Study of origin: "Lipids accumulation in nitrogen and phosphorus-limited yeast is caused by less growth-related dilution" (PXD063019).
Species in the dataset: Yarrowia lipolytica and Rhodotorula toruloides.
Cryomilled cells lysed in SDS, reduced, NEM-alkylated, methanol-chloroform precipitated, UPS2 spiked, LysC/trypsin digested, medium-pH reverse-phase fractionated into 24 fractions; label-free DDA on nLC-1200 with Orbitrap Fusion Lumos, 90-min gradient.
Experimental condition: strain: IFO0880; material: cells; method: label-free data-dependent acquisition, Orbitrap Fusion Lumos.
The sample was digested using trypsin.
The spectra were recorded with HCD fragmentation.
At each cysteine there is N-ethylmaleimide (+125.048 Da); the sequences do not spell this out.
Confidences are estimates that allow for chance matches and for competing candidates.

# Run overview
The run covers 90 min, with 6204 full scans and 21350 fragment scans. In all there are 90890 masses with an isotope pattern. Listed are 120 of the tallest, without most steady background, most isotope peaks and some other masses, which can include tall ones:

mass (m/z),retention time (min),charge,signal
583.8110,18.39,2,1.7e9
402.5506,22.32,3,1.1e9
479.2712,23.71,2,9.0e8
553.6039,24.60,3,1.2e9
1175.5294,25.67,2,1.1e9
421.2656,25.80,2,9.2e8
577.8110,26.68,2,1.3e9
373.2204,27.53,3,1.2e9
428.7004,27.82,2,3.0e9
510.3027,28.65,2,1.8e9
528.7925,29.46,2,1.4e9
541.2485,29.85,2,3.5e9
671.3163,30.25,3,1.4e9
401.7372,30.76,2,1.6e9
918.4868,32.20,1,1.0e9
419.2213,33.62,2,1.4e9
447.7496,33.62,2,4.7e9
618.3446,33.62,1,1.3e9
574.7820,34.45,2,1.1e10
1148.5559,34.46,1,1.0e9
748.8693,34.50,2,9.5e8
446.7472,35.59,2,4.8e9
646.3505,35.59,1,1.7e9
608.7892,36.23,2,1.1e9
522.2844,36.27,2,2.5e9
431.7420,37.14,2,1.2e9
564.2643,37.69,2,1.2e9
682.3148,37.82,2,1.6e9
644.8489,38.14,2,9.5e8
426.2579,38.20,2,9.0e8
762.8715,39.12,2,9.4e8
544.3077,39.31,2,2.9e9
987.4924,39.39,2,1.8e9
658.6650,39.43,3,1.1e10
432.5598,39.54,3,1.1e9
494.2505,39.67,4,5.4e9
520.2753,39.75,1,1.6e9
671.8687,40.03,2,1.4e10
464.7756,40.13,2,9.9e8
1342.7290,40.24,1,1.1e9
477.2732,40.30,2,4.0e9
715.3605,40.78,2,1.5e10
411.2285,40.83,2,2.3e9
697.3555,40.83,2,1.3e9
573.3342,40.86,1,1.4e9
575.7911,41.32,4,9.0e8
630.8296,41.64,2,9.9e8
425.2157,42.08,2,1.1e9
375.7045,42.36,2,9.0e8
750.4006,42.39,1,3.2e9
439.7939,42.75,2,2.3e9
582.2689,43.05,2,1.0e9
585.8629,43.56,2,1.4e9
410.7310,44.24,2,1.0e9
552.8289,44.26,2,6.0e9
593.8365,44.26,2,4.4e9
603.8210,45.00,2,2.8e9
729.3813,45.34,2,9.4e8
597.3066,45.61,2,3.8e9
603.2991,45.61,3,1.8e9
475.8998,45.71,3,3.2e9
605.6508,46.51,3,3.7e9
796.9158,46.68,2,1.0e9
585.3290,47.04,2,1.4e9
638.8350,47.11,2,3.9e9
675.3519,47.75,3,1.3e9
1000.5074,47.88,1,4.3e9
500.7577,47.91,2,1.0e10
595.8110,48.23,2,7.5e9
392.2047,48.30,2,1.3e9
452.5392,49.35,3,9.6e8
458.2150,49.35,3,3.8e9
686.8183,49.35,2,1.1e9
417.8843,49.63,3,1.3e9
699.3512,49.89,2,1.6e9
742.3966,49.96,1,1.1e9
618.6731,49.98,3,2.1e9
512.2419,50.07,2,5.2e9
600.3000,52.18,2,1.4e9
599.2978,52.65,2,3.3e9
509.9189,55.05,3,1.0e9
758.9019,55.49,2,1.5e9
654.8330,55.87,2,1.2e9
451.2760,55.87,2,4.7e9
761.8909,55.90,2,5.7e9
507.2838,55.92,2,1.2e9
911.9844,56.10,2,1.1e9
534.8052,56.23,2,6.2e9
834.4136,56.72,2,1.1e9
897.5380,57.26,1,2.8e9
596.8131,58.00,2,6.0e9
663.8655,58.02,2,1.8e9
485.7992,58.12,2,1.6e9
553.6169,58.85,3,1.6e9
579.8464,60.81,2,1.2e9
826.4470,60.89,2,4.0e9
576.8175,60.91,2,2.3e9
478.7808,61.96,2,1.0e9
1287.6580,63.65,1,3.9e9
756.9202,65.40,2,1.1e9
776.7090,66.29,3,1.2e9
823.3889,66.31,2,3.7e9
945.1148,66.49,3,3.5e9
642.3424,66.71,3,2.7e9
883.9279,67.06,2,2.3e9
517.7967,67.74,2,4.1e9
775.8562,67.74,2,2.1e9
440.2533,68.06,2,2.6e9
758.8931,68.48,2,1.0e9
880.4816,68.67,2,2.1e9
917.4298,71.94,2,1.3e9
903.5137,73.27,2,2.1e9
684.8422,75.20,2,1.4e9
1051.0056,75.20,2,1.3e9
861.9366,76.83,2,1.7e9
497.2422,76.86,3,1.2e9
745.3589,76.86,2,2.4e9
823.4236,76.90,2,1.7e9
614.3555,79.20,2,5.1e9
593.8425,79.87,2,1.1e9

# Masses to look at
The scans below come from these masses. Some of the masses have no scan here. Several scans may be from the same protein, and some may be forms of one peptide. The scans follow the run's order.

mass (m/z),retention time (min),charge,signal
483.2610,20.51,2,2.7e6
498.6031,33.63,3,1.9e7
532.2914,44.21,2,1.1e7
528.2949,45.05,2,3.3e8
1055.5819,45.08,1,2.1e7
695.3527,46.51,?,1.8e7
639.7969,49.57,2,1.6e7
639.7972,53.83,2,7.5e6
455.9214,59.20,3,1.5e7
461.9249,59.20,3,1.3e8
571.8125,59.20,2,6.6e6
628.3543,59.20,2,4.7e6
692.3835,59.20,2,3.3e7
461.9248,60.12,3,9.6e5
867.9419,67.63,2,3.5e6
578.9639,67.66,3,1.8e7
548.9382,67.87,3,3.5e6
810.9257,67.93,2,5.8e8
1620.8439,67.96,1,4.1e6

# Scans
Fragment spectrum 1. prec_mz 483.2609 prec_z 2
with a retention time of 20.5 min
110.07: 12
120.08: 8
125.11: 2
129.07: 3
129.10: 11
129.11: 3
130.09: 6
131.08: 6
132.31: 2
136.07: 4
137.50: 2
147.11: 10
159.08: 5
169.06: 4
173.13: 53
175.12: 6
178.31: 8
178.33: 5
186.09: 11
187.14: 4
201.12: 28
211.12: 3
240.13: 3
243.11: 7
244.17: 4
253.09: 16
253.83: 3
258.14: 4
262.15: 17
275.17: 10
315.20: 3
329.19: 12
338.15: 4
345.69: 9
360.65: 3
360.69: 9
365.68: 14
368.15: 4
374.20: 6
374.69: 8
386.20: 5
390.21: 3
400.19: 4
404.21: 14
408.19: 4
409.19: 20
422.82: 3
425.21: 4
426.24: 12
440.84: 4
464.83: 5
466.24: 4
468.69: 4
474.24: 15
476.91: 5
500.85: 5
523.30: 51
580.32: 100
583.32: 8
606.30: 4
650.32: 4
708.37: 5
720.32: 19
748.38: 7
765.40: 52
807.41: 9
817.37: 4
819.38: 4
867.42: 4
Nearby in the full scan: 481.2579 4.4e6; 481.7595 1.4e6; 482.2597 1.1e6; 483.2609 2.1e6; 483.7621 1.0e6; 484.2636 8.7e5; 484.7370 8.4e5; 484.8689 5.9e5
Interpreted peaks: 175.12 is y1+ +R | 329.19 is y3+ +PG | 426.24 is y4+ +P | 523.30 is y5+ +P | 262.15 is y5++ | 580.32 is y6+ +G | 708.37 is y7+ +Q | 765.40 is y8+ +G | 201.12 is b2+ +SL | 258.14 is b3+ +G | 386.20 is b4+ +Q | 748.38 is y8-NH3+ | 374.69 is y8-NH3++ | 240.13 is b3-H2O+ | 425.21 is b5-H2O+ | 173.13 is a2+ | 474.24 is prec-H2O++ | 186.09 is int(GQ) | 243.11 is int(GQG)
Plausible peptides:
* SLGQGPPPGR (99%)

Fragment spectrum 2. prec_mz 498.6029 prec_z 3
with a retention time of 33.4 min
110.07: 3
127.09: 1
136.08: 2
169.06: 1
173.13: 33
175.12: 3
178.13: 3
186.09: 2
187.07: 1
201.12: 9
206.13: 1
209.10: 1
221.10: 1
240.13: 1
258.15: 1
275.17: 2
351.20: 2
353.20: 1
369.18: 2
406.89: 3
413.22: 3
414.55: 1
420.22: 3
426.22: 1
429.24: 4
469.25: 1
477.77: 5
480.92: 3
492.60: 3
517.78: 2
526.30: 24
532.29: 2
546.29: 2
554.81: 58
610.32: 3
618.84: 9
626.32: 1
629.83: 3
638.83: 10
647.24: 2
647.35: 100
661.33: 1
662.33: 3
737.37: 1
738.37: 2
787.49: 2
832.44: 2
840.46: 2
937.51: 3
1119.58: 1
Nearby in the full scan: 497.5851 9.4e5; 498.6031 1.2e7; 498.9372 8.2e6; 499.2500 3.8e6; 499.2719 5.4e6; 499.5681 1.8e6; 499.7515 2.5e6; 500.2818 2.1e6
Compared with scan 1, the neutral mass is about 528.28 Da heavier. Recurring here: that scan's b2+, b3+ and y1+. Moved by the same mass, divided by the ion's charge: that scan's y5++ to 526.30 (y9++ here).
Interpreted peaks: 175.12 is y1+ +R | 429.24 is y7++ | 477.77 is y8++ +P | 526.30 is y9++ +P | 554.81 is y10++ +G | 618.84 is y11++ +Q | 647.35 is y12++ +G | 201.12 is b2+ +SL | 258.15 is b3+ +G | 840.46 is y7-NH3+ | 937.51 is y8-NH3+ | 469.25 is y8-NH3++ | 517.78 is y9-NH3++ | 546.29 is y10-NH3++ | 610.32 is y11-NH3++ | 638.83 is y12-NH3++ | 240.13 is b3-H2O+ | 173.13 is a2+ | 492.60 is prec-H2O+++ | 186.09 is int(GQ)
Plausible peptides:
* SLGQGPPPGRFPQR (99%)

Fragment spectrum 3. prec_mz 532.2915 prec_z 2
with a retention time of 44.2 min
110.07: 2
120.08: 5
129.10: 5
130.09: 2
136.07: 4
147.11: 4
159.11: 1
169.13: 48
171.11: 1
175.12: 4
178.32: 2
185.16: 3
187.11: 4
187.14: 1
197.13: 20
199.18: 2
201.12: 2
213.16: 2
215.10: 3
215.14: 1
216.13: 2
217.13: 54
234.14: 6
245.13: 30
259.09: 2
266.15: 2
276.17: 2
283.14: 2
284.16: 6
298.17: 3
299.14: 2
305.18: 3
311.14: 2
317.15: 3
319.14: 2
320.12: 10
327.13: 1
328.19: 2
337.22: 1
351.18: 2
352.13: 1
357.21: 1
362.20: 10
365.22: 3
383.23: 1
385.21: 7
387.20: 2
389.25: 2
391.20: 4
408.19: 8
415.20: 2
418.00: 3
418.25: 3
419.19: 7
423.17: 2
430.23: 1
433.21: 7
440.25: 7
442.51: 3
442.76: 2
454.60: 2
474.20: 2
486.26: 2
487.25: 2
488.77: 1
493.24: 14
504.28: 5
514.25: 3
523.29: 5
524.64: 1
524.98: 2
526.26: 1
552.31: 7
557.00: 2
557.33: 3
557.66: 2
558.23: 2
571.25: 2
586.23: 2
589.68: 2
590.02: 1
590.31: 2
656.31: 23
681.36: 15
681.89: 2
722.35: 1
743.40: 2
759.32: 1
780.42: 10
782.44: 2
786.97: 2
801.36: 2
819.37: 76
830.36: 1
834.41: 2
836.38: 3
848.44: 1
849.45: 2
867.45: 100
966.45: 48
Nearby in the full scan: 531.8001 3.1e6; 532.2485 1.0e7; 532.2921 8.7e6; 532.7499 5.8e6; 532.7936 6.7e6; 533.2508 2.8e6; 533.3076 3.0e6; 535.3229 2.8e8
Interpreted peaks: 175.12 is y1+ +R | 276.17 is y2+ +T | 389.25 is y3+ +I | 552.31 is y4+ +Y | 681.36 is y5+ +E | 780.42 is y6+ +V | 867.45 is y7+ +S | 197.13 is b2+ +PV | 284.16 is b3+ +S | 383.23 is b4+ +V | 849.45 is y7-H2O+ | 266.15 is b3-H2O+ | 365.22 is b4-H2O+ | 169.13 is a2+ | 523.29 is prec-H2O++ | 136.07 is immonium Y
Plausible peptides:
* PVSVEYITR (99%)

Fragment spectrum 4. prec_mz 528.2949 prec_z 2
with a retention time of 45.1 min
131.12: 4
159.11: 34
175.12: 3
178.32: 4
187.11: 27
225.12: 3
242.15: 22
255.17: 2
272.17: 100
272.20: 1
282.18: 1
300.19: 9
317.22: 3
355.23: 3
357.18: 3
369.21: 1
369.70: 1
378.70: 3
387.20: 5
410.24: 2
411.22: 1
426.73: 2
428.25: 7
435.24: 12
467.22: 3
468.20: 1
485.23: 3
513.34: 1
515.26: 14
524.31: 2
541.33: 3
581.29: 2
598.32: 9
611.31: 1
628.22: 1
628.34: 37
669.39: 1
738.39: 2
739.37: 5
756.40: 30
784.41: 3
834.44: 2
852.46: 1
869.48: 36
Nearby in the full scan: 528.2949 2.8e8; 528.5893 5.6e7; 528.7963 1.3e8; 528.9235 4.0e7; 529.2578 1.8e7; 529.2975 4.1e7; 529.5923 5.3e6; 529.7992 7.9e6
Interpreted peaks: 175.12 is y1+ +R | 272.17 is y2+ +P | 387.20 is y3+ +D | 515.26 is y4+ +Q | 628.34 is y5+ +L | 756.40 is y6+ +Q | 378.70 is y6++ | 869.48 is y7+ +L | 435.24 is y7++ | 187.11 is b2+ +SV | 300.19 is b3+ +L | 428.25 is b4+ +Q | 541.33 is b5+ +L | 669.39 is b6+ +Q | 784.41 is b7+ +D | 611.31 is y5-NH3+ | 738.39 is y6-H2O+ | 739.37 is y6-NH3+ | 369.70 is y6-H2O++ | 852.46 is y7-NH3+ | 426.73 is y7-NH3++ | 282.18 is b3-H2O+ | 410.24 is b4-H2O+ | 411.22 is b4-NH3+ | 524.31 is b5-NH3+ | 159.11 is a2+ | 272.20 is a3+ | 513.34 is a5+ | 242.15 is int(LQ) | 355.23 is int(LQL) | 357.18 is int(LQD) | 485.23 is int(QLQD)
Plausible peptides:
* SVLQLQDPR (99%)

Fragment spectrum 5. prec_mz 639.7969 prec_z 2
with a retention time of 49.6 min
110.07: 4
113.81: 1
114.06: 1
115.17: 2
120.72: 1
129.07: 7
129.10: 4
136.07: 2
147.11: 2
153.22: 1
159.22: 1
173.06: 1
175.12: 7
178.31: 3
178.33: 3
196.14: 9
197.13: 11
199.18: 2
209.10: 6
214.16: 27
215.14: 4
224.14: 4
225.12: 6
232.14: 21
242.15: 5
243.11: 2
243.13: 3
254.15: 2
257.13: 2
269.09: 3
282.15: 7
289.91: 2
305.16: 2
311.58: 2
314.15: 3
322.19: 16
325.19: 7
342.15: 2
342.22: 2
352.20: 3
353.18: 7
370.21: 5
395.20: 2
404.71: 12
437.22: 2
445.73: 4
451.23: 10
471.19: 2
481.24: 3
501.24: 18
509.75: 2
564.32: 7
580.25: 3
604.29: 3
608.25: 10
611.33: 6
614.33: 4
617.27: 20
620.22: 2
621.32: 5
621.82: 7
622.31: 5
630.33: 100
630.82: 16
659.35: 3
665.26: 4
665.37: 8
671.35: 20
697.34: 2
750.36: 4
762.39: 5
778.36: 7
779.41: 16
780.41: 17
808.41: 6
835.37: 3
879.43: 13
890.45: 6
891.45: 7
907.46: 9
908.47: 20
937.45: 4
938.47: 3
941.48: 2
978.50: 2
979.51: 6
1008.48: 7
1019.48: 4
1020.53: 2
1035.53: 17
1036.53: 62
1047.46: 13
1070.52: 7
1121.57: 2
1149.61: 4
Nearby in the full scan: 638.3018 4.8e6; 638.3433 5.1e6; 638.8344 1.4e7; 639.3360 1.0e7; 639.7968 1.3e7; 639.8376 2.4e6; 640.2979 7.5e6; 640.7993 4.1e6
Interpreted peaks: 175.12 is y1+ +R | 232.14 is y2+ +G | 501.24 is y5+ +GPD | 614.33 is y6+ +L | 671.35 is y7+ +G | 808.41 is y8+ +H | 404.71 is y8++ | 937.45 is y9+ +E | 342.15 is b2+ +CL | 471.19 is b3+ +E | 608.25 is b4+ +H | 665.26 is b5+ +G | 778.36 is b6+ +L | 835.37 is b7+ +G | 1047.46 is b9+ +PD | 314.15 is a2+ | 580.25 is a4+ | 750.36 is a6+ | 110.07 is immonium H
Plausible peptides:
* CLEHGLGPDGR (99%)

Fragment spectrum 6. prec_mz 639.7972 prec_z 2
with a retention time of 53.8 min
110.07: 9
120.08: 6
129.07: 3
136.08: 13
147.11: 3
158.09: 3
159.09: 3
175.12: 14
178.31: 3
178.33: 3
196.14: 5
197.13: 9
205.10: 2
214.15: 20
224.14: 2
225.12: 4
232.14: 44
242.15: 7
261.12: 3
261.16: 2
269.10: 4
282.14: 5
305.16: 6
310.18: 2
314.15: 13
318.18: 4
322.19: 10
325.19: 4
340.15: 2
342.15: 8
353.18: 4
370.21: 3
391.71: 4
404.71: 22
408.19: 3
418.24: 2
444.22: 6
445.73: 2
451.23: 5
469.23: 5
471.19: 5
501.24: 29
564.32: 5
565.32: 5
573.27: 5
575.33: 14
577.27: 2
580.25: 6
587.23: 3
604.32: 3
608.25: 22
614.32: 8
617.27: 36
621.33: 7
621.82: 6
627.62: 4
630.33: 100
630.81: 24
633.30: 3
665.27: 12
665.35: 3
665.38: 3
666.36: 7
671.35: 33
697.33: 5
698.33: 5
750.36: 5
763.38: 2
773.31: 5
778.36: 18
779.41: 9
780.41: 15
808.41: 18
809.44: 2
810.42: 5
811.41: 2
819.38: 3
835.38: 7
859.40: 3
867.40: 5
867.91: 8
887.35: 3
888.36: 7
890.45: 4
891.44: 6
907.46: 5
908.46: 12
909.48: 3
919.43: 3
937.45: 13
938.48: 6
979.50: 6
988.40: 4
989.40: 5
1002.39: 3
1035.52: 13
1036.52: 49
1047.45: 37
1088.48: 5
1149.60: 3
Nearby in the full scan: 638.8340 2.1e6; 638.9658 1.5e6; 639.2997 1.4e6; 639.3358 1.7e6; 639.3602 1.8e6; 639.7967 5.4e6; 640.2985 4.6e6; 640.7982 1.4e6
Same precursor as scan 5, but 4 min later. Recurring here: scan 5's y1+, y2+, y5+, y6+, y7+, y8+, y8++ and y9+.
Interpreted peaks: 175.12 is y1+ +R | 232.14 is y2+ +G | 444.22 is y4+ +PD | 501.24 is y5+ +G | 614.32 is y6+ +L | 671.35 is y7+ +G | 808.41 is y8+ +H | 404.71 is y8++ | 937.45 is y9+ +E | 469.23 is y9++ | 342.15 is b2+ +CL | 471.19 is b3+ +E | 608.25 is b4+ +H | 665.27 is b5+ +G | 778.36 is b6+ +L | 835.38 is b7+ +G | 1047.45 is b9+ +PD | 158.09 is y1-NH3+ | 919.43 is y9-H2O+ | 314.15 is a2+ | 580.25 is a4+ | 750.36 is a6+ | 325.19 is int(GLGP) | 110.07 is immonium H
Plausible peptides:
* CLEHGLGPDGR (99%)

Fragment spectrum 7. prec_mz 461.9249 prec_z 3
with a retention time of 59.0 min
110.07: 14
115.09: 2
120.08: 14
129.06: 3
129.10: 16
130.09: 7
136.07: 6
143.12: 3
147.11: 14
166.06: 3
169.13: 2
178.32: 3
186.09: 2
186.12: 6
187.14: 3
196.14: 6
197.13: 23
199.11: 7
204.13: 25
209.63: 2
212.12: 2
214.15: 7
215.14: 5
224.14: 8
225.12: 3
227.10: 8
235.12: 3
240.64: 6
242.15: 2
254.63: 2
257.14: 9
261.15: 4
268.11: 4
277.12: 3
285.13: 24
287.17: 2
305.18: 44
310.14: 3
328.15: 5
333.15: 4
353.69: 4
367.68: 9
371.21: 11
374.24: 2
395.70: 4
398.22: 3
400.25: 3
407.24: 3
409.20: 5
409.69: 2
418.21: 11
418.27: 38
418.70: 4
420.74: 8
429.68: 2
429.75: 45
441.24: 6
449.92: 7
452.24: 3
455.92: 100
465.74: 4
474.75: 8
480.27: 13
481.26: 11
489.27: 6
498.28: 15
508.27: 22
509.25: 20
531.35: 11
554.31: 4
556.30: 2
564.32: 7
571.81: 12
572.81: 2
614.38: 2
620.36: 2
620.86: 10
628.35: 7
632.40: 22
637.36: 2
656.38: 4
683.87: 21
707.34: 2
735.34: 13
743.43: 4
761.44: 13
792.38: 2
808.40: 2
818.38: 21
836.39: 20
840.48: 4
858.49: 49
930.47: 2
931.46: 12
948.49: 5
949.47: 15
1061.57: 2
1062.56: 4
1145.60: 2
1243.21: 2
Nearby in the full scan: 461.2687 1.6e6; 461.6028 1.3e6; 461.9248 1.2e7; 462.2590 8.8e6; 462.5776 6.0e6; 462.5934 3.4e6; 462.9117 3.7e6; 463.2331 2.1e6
Interpreted peaks: 147.11 is y1+ +K | 204.13 is y2+ +G | 305.18 is y3+ +T | 418.27 is y4+ +I | 209.63 is y4++ | 531.35 is y5+ +L | 632.40 is y6+ +T | 761.44 is y7+ +E | 858.49 is y8+ +P | 429.75 is y8++ | 498.28 is y9++ +H | 571.81 is y10++ +F | 628.35 is y11++ +L | 242.15 is b2+ +QL | 129.10 is y1-H2O+ | 130.09 is y1-NH3+ | 186.12 is y2-H2O+ | 287.17 is y3-H2O+ | 400.25 is y4-H2O+ | 614.38 is y6-H2O+ | 743.43 is y7-H2O+ | 840.48 is y8-H2O+ | 420.74 is y8-H2O++ | 489.27 is y9-H2O++ | 224.14 is b2-H2O+ | 225.12 is b2-NH3+ | 371.21 is b3-H2O+ | 508.27 is b4-H2O+ | 509.25 is b4-NH3+ | 254.63 is b4-H2O++ | 735.34 is b6-NH3+ | 367.68 is b6-H2O++ | 836.39 is b7-NH3+ | 418.21 is b7-H2O++ | 418.70 is b7-NH3++ | 948.49 is b8-H2O+ | 949.47 is b8-NH3+ | 474.75 is b8-H2O++ | 1061.57 is b9-H2O+ | 1062.56 is b9-NH3+ | 214.15 is a2+ | 455.92 is prec-H2O+++ | 187.14 is int(TL-CO) | 197.13 is int(TL-H2O) | 199.11 is int(PE-CO) | 215.14 is int(TL) | 227.10 is int(PE) | 235.12 is int(HP) | 257.14 is int(FH-CO) | 285.13 is int(FH) | 310.14 is int(PET-H2O) | 328.15 is int(PET) | 398.22 is int(LFH) | 441.24 is int(PETL) | 554.31 is int(PETLI) | 110.07 is immonium H | 120.08 is immonium F
Plausible peptides:
* QLFHPETLITGK (99%)

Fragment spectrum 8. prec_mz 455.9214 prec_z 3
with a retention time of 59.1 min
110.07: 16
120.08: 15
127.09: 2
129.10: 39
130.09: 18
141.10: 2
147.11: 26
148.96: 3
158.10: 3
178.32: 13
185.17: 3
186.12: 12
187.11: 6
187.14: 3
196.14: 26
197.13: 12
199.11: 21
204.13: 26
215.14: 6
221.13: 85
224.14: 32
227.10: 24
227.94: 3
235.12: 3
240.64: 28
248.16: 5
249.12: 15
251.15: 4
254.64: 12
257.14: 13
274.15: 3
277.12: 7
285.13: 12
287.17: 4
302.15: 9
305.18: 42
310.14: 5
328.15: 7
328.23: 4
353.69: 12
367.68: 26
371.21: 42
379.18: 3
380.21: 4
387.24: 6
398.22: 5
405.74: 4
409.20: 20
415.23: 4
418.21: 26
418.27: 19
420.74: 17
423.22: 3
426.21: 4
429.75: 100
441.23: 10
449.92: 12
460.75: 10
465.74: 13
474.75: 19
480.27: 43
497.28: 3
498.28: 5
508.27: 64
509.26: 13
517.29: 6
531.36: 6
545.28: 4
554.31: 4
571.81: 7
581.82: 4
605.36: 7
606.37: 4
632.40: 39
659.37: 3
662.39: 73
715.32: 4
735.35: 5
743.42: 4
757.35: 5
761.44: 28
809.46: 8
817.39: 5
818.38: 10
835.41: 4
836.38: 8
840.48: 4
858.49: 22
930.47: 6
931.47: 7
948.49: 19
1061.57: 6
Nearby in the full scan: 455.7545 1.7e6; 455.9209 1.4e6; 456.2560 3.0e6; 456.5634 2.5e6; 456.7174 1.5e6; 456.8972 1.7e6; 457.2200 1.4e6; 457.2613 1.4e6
Interpreted peaks: nothing assigned
Plausible peptides: unknown

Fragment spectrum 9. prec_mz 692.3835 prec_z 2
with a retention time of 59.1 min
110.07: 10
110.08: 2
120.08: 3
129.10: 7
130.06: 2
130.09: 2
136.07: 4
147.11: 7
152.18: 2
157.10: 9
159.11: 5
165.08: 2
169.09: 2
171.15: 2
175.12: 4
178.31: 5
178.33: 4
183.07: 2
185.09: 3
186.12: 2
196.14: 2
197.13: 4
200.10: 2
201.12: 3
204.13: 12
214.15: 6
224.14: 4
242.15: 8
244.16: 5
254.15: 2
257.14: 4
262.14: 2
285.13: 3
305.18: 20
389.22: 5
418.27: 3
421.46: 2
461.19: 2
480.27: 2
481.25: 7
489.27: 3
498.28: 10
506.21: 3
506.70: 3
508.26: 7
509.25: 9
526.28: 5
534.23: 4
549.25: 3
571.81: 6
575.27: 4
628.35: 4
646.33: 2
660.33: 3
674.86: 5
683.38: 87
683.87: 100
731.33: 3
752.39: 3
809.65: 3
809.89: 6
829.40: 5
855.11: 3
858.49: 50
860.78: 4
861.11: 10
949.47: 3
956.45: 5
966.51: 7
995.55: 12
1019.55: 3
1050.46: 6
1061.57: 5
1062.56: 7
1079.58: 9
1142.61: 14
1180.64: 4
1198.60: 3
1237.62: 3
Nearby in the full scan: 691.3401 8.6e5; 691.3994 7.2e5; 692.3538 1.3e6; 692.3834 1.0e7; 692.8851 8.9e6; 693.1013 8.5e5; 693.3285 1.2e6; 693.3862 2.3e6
The same neutral mass as scan 7, at another charge and at about the same time. Shared peaks include that scan's y1+, y2+, y3+, y4+, y8+, y9++, y10++ and y11++.
Interpreted peaks: 147.11 is y1+ +K | 204.13 is y2+ +G | 305.18 is y3+ +T | 418.27 is y4+ +I | 858.49 is y8+ | 995.55 is y9+ +H | 498.28 is y9++ | 1142.61 is y10+ +F | 571.81 is y10++ | 628.35 is y11++ +L | 242.15 is b2+ +QL | 389.22 is b3+ +F | 526.28 is b4+ +H | 966.51 is b8+ | 1079.58 is b9+ +I | 1180.64 is b10+ +T | 129.10 is y1-H2O+ | 130.09 is y1-NH3+ | 186.12 is y2-H2O+ | 489.27 is y9-H2O++ | 224.14 is b2-H2O+ | 508.26 is b4-H2O+ | 509.25 is b4-NH3+ | 949.47 is b8-NH3+ | 1061.57 is b9-H2O+ | 1062.56 is b9-NH3+ | 214.15 is a2+ | 683.38 is prec-H2O++ | 683.87 is prec-NH3++ | 257.14 is int(FH-CO) | 285.13 is int(FH) | 110.07 is immonium H | 120.08 is immonium F
Plausible peptides:
* QLFHPETLITGK (99%)

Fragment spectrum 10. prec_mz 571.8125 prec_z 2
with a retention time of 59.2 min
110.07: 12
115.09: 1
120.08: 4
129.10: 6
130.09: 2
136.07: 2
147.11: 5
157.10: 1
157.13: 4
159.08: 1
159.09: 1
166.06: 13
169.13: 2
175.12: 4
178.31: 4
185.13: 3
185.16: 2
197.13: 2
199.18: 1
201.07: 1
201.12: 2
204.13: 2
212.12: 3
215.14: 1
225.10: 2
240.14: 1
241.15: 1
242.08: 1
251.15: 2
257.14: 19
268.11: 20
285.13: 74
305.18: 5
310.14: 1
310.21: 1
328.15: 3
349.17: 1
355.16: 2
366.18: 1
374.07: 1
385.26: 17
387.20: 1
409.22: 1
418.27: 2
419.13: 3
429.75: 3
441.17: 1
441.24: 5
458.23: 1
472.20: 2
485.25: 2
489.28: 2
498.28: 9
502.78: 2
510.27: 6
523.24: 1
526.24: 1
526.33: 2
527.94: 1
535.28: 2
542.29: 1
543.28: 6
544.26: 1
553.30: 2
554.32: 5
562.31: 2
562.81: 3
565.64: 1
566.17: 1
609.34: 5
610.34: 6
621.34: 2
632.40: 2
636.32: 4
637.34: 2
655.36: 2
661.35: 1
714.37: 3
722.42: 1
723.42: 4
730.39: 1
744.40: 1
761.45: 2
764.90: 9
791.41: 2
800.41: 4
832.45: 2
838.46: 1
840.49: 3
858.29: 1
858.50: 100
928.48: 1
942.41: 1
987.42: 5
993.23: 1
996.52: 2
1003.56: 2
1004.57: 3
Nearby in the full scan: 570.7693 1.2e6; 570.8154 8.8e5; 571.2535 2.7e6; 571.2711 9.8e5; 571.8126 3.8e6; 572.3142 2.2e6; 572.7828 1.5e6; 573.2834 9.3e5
Relative to scan 9, this peptide measures about 241.14 Da lighter. The two peak together, so the shorter may have broken off the longer in the ion source. Recurring here: scan 9's y1+, y2+, y3+, y4+, y8+ and y9++. Shifted by that mass: scan 9's b4+ to 285.13 (b2+ here).
Interpreted peaks: 147.11 is y1+ +K | 204.13 is y2+ +G | 305.18 is y3+ +T | 418.27 is y4+ +I | 632.40 is y6+ +TL | 761.45 is y7+ +E | 858.50 is y8+ +P | 429.75 is y8++ | 498.28 is y9++ +H | 285.13 is b2+ +FH | 838.46 is b7+ | 996.52 is b9+ +TG | 129.10 is y1-H2O+ | 130.09 is y1-NH3+ | 840.49 is y8-H2O+ | 489.28 is y9-H2O++ | 257.14 is a2+ | 562.81 is prec-H2O++ | 159.08 is int(TG) | 197.13 is int(TL-H2O) | 215.14 is int(TL) | 310.14 is int(PET-H2O) | 328.15 is int(PET) | 441.24 is int(PETL) | 554.32 is int(PETLI) | 110.07 is immonium H | 120.08 is immonium F
Plausible peptides:
* FHPETLITGK (99%)

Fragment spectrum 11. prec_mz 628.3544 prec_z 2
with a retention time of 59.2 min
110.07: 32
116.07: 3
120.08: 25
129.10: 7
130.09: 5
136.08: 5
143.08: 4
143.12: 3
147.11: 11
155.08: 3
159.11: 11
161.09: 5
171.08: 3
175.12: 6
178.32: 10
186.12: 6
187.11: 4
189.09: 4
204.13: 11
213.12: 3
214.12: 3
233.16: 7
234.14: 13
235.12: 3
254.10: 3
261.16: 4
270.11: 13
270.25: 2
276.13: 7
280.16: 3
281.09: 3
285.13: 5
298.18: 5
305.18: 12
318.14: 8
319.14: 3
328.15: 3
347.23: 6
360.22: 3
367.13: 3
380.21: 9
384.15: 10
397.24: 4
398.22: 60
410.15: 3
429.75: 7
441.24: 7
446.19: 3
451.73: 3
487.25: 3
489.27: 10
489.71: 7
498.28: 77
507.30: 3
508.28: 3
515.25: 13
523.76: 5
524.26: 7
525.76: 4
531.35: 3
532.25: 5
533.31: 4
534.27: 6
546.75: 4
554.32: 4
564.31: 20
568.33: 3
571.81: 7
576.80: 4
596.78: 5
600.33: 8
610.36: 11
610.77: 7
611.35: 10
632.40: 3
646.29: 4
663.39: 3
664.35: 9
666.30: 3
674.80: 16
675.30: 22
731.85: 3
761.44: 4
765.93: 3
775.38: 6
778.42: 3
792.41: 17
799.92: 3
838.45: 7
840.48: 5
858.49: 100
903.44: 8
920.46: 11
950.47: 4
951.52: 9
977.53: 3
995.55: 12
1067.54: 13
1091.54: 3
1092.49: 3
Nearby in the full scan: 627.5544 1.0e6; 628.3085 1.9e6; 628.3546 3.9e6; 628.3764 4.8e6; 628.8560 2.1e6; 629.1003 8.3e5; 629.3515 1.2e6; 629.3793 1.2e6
Compared with scan 10, the neutral mass is about 113.08 Da heavier. The two peak together, so the shorter may have broken off the longer in the ion source. Recurring here: scan 10's y1+, y2+, y3+, y6+, y7+, y8+, y8++ and y9++. Shifted by that mass: that scan's b2+ to 398.22 (b3+ here), b7+ to 951.52 (b8+ here), y4+ to 531.35 (y5+ here).
Interpreted peaks: 147.11 is y1+ +K | 204.13 is y2+ +G | 305.18 is y3+ +T | 531.35 is y5+ +LI | 632.40 is y6+ +T | 761.44 is y7+ +E | 858.49 is y8+ +P | 429.75 is y8++ | 995.55 is y9+ +H | 498.28 is y9++ | 571.81 is y10++ +F | 261.16 is b2+ +LF | 398.22 is b3+ +H | 838.45 is b7+ | 951.52 is b8+ +I | 129.10 is y1-H2O+ | 130.09 is y1-NH3+ | 186.12 is y2-H2O+ | 187.11 is y2-NH3+ | 840.48 is y8-H2O+ | 977.53 is y9-H2O+ | 489.27 is y9-H2O++ | 380.21 is b3-H2O+ | 233.16 is a2+ | 235.12 is int(HP) | 285.13 is int(FH) | 328.15 is int(PET) | 441.24 is int(PETL) | 554.32 is int(PETLI) | 110.07 is immonium H | 120.08 is immonium F
Plausible peptides:
* LFHPETLITGK (99%)

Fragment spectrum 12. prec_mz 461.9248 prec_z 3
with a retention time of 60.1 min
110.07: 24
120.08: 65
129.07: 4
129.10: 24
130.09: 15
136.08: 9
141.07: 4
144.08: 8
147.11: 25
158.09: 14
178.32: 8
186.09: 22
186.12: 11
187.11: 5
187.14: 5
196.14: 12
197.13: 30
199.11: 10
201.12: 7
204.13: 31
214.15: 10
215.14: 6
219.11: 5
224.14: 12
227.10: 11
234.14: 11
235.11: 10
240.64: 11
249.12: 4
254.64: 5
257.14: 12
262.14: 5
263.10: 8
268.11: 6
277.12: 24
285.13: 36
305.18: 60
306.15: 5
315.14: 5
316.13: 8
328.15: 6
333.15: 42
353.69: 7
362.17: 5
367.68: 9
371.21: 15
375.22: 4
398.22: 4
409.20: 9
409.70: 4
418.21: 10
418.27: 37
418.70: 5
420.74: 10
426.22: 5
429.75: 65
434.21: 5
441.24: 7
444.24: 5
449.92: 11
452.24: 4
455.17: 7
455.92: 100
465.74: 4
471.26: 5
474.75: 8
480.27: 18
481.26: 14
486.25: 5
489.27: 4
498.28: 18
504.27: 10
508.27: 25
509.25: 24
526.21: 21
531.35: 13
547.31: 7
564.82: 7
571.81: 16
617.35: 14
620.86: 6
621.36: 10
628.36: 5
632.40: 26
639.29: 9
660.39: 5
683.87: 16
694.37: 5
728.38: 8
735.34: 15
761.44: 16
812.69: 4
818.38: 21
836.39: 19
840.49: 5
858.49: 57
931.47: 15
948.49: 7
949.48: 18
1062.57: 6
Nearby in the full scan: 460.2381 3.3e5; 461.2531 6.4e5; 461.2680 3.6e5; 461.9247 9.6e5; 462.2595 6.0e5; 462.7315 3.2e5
Same neutral mass as scan 9, in a different charge state. Recurring here: scan 9's y1+, y2+, y3+, y4+, y8+, y9++, y10++ and y11++.
Interpreted peaks: 147.11 is y1+ +K | 204.13 is y2+ +G | 305.18 is y3+ +T | 418.27 is y4+ +I | 531.35 is y5+ +L | 632.40 is y6+ +T | 761.44 is y7+ +E | 858.49 is y8+ +P | 429.75 is y8++ | 498.28 is y9++ +H | 571.81 is y10++ +F | 628.36 is y11++ +L | 129.10 is y1-H2O+ | 130.09 is y1-NH3+ | 186.12 is y2-H2O+ | 187.11 is y2-NH3+ | 201.12 is y4-NH3++ | 420.74 is y8-H2O++ | 489.27 is y9-H2O++ | 224.14 is b2-H2O+ | 371.21 is b3-H2O+ | 508.27 is b4-H2O+ | 509.25 is b4-NH3+ | 254.64 is b4-H2O++ | 735.34 is b6-NH3+ | 367.68 is b6-H2O++ | 836.39 is b7-NH3+ | 418.21 is b7-H2O++ | 418.70 is b7-NH3++ | 948.49 is b8-H2O+ | 949.48 is b8-NH3+ | 474.75 is b8-H2O++ | 214.15 is a2+ | 455.92 is prec-H2O+++ | 187.14 is int(TL-CO) | 197.13 is int(TL-H2O) | 199.11 is int(PE-CO) | 215.14 is int(TL) | 227.10 is int(PE) | 257.14 is int(FH-CO) | 285.13 is int(FH) | 328.15 is int(PET) | 398.22 is int(LFH) | 441.24 is int(PETL) | 110.07 is immonium H | 120.08 is immonium F
Plausible peptides:
* QLFHPETLITGK (99%)

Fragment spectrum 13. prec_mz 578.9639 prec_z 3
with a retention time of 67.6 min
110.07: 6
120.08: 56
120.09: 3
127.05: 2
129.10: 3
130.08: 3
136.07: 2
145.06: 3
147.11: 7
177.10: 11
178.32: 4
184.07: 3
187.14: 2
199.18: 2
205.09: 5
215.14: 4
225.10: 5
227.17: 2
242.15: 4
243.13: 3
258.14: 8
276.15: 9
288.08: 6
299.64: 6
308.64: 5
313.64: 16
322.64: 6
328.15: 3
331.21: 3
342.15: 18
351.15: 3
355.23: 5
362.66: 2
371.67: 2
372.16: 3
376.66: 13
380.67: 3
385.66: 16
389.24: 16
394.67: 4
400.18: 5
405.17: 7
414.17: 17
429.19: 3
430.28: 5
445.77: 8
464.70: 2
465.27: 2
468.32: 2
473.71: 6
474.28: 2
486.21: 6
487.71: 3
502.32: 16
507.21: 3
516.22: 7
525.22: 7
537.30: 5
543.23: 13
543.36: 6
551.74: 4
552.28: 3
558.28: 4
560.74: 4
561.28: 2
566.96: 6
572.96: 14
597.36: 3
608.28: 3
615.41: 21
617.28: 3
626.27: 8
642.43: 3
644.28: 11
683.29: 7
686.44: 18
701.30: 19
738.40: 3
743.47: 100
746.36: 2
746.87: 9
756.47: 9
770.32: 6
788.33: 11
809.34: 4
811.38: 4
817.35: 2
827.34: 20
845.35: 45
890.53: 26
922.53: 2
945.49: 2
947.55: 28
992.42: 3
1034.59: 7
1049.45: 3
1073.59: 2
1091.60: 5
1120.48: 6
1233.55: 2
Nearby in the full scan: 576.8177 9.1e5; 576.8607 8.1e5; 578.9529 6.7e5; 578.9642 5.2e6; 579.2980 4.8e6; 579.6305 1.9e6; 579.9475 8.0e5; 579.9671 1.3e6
Interpreted peaks: 147.11 is y1+ +K | 276.15 is y2+ +E | 389.24 is y3+ +L | 502.32 is y4+ +L | 615.41 is y5+ +L | 686.44 is y6+ +A | 743.47 is y7+ +G | 890.53 is y8+ +F | 445.77 is y8++ | 947.55 is y9+ +G | 474.28 is y9++ | 1034.59 is y10+ +S | 1091.60 is y11+ +G | 225.10 is b2+ +HS | 372.16 is b3+ +F | 429.19 is b4+ +G | 486.21 is b5+ +G | 543.23 is b6+ +G | 644.28 is b7+ +T | 322.64 is b7++ | 701.30 is b8+ +G | 351.15 is b8++ | 788.33 is b9+ +S | 394.67 is b9++ | 845.35 is b10+ +G | 992.42 is b11+ +F | 1049.45 is b12+ +G | 525.22 is b12++ | 1120.48 is b13+ +A | 560.74 is b13++ | 1233.55 is b14+ +L | 617.28 is b14++ | 129.10 is y1-H2O+ | 130.08 is y1-NH3+ | 258.14 is y2-H2O+ | 465.27 is y9-H2O++ | 1073.59 is y11-H2O+ | 537.30 is y11-H2O++ | 626.27 is b7-H2O+ | 313.64 is b7-H2O++ | 683.29 is b8-H2O+ | 342.15 is b8-H2O++ | 770.32 is b9-H2O+ | 385.66 is b9-H2O++ | 827.34 is b10-H2O+ | 414.17 is b10-H2O++ | 487.71 is b11-H2O++ | 516.22 is b12-H2O++ | 551.74 is b13-H2O++ | 608.28 is b14-H2O++ | 817.35 is a10+ | 572.96 is prec-H2O+++ | 127.05 is int(GS-H2O) | 145.06 is int(GS) | 177.10 is int(FG-CO) | 199.18 is int(LL-CO) | 205.09 is int(FG) | 215.14 is int(LE-CO) | 227.17 is int(LL) | 242.15 is int(GAL) | 243.13 is int(LE) | 355.23 is int(GALL) | 110.07 is immonium H | 120.08 is immonium F
Plausible peptides:
* HSFGGGTGSGFGALLLEK (99%)

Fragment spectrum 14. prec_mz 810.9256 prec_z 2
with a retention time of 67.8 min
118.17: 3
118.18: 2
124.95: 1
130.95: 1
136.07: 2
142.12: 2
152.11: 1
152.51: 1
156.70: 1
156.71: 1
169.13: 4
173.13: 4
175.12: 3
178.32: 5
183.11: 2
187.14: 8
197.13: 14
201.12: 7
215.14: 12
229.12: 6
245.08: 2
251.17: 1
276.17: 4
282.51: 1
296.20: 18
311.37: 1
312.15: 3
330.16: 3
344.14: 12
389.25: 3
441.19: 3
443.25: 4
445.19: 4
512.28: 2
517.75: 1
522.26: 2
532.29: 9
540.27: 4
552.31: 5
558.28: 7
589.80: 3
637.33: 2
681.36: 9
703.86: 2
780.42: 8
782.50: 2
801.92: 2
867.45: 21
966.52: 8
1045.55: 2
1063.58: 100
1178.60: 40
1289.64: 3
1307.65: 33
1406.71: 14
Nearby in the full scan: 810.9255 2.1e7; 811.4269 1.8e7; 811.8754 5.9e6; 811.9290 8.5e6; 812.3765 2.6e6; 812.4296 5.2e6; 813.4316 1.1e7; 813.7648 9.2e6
Compared with scan 3, the neutral mass is about 557.27 Da heavier. The peaks in common include scan 3's y1+, y2+, y3+, y4+, y5+, y6+ and y7+.
Interpreted peaks: 175.12 is y1+ +R | 276.17 is y2+ +T | 389.25 is y3+ +I | 552.31 is y4+ +Y | 681.36 is y5+ +E | 780.42 is y6+ +V | 867.45 is y7+ +S | 966.52 is y8+ +V | 1063.58 is y9+ +P | 532.29 is y9++ | 1178.60 is y10+ +D | 589.80 is y10++ | 1307.65 is y11+ +E | 1406.71 is y12+ +V | 703.86 is y12++ | 215.14 is b2+ +LT | 443.25 is b4+ +VE | 558.28 is b5+ +D | 1289.64 is y11-H2O+ | 197.13 is b2-H2O+ | 296.20 is b3-H2O+ | 540.27 is b5-H2O+ | 187.14 is a2+ | 801.92 is prec-H2O++ | 173.13 is int(TV-CO) | 183.11 is int(TV-H2O) | 201.12 is int(TV) | 229.12 is int(VE) | 245.08 is int(ED) | 312.15 is int(DPV) | 330.16 is int(TVE) | 344.14 is int(VED) | 441.19 is int(VEDP) | 445.19 is int(TVED) | 136.07 is immonium Y
Plausible peptides:
* LTVEDPVSVEYITR (99%)

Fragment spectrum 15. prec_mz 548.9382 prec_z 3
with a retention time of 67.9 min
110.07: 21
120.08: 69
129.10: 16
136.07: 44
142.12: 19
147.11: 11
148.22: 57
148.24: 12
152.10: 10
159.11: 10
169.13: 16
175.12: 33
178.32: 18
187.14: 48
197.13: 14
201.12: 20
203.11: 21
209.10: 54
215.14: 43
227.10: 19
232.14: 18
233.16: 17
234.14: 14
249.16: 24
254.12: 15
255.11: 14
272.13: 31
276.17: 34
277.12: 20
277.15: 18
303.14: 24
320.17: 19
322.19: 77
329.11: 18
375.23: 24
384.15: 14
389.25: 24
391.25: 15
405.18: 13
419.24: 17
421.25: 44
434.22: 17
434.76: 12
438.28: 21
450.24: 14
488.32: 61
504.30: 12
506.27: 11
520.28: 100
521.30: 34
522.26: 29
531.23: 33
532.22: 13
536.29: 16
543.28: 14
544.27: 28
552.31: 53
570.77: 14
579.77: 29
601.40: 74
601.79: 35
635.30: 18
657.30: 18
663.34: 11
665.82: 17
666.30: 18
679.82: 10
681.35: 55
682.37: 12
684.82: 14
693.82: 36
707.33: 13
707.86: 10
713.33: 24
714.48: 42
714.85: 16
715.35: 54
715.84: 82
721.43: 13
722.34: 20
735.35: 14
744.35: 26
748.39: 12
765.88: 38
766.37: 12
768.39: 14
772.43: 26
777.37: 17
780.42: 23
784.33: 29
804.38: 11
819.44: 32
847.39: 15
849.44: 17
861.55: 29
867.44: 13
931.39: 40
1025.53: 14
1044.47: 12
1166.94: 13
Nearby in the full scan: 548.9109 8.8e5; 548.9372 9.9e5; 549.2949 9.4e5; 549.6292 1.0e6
Against scan 14, the neutral mass is about 23.96 Da heavier. The peaks in common include that scan's b2+, y1+, y2+, y3+, y4+, y5+, y6+ and y7+. Shifted by that mass, divided by the ion's charge: that scan's y10++ to 601.79, y12++ to 715.84.
Interpreted peaks: 175.12 is y1+ +R | 276.17 is y2+ +T | 389.25 is y3+ +I | 552.31 is y4+ +Y | 681.35 is y5+ +E | 780.42 is y6+ +V | 867.44 is y7+ +S | 434.22 is y7++ | 601.79 is y10++ +D(+23.96)PV | 666.30 is y11++ +E | 715.84 is y12++ +V | 766.37 is y13++ +T | 215.14 is b2+ +LT | 663.34 is y5-H2O+ | 849.44 is y7-H2O+ | 657.30 is y11-H2O++ | 707.33 is y12-NH3++ | 197.13 is b2-H2O+ | 847.39 is b8-H2O+ | 187.14 is a2+ | 136.07 is immonium Y
Plausible peptides:
* LTVEDPVSVEYITR and an aluminium ion in place of three protons (+23.958 Da), position not fixed by the fragments (90%)

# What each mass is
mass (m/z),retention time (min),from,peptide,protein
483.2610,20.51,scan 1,SLGQGPPPGR,RHTO0S09e03906g1_1 (A0A061B949)
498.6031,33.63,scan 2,SLGQGPPPGRFPQR,RHTO0S09e03906g1_1 (A0A061B949)
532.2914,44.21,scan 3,PVSVEYITR,20S proteasome subunit alpha 4 (A0A511KNB1)
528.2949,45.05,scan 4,SVLQLQDPR,20S proteasome subunit alpha 4 (A0A511KNB1)
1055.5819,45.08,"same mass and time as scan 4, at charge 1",SVLQLQDPR,20S proteasome subunit alpha 4 (A0A511KNB1)
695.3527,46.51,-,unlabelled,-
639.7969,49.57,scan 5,CLEHGLGPDGR,Tubulin alpha chain (A0A0K3CRK8)
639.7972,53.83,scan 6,CLEHGLGPDGR,Tubulin alpha chain (A0A0K3CRK8)
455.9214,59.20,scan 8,unlabelled,-
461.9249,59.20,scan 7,QLFHPETLITGK,Tubulin alpha chain (A0A0K3CRK8)
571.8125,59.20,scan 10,FHPETLITGK,Tubulin alpha chain (A0A0K3CRK8)
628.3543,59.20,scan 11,LFHPETLITGK,Tubulin alpha chain (A0A0K3CRK8)
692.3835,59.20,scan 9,QLFHPETLITGK,Tubulin alpha chain (A0A0K3CRK8)
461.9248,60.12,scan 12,QLFHPETLITGK,Tubulin alpha chain (A0A0K3CRK8)
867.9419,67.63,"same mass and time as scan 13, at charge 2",HSFGGGTGSGFGALLLEK,Tubulin alpha chain (A0A0K3CRK8)
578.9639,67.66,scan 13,HSFGGGTGSGFGALLLEK,Tubulin alpha chain (A0A0K3CRK8)
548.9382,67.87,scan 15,LTVEDPVSVEYITR with an aluminium ion in place of three protons (+23.958 Da); the site is not settled,20S proteasome subunit alpha 4 (A0A511KNB1)
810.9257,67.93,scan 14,LTVEDPVSVEYITR,20S proteasome subunit alpha 4 (A0A511KNB1)
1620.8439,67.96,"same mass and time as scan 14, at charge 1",LTVEDPVSVEYITR,20S proteasome subunit alpha 4 (A0A511KNB1)

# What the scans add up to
- Scans 1 and 2: 2 peptides of RHTO0S09e03906g1_1 (RHTO0S_09e03906g, A0A061B949). These scans cover residues 10-23 of its 515 residues.
- Scans 3, 4, 14 and 15: 3 peptides of 20S proteasome subunit alpha 4 (Rt10032_c17g5890, A0A511KNB1). These scans cover residues 50-58 and 97-110 of its 284 residues.
- Scans 5, 6, 7, 9, 10, 11, 12 and 13: 5 peptides of Tubulin alpha chain (FGENESH: predicted gene_11.138, A0A0K3CRK8). These scans cover residues 25-35, 86-97 and 140-157 of its 448 residues.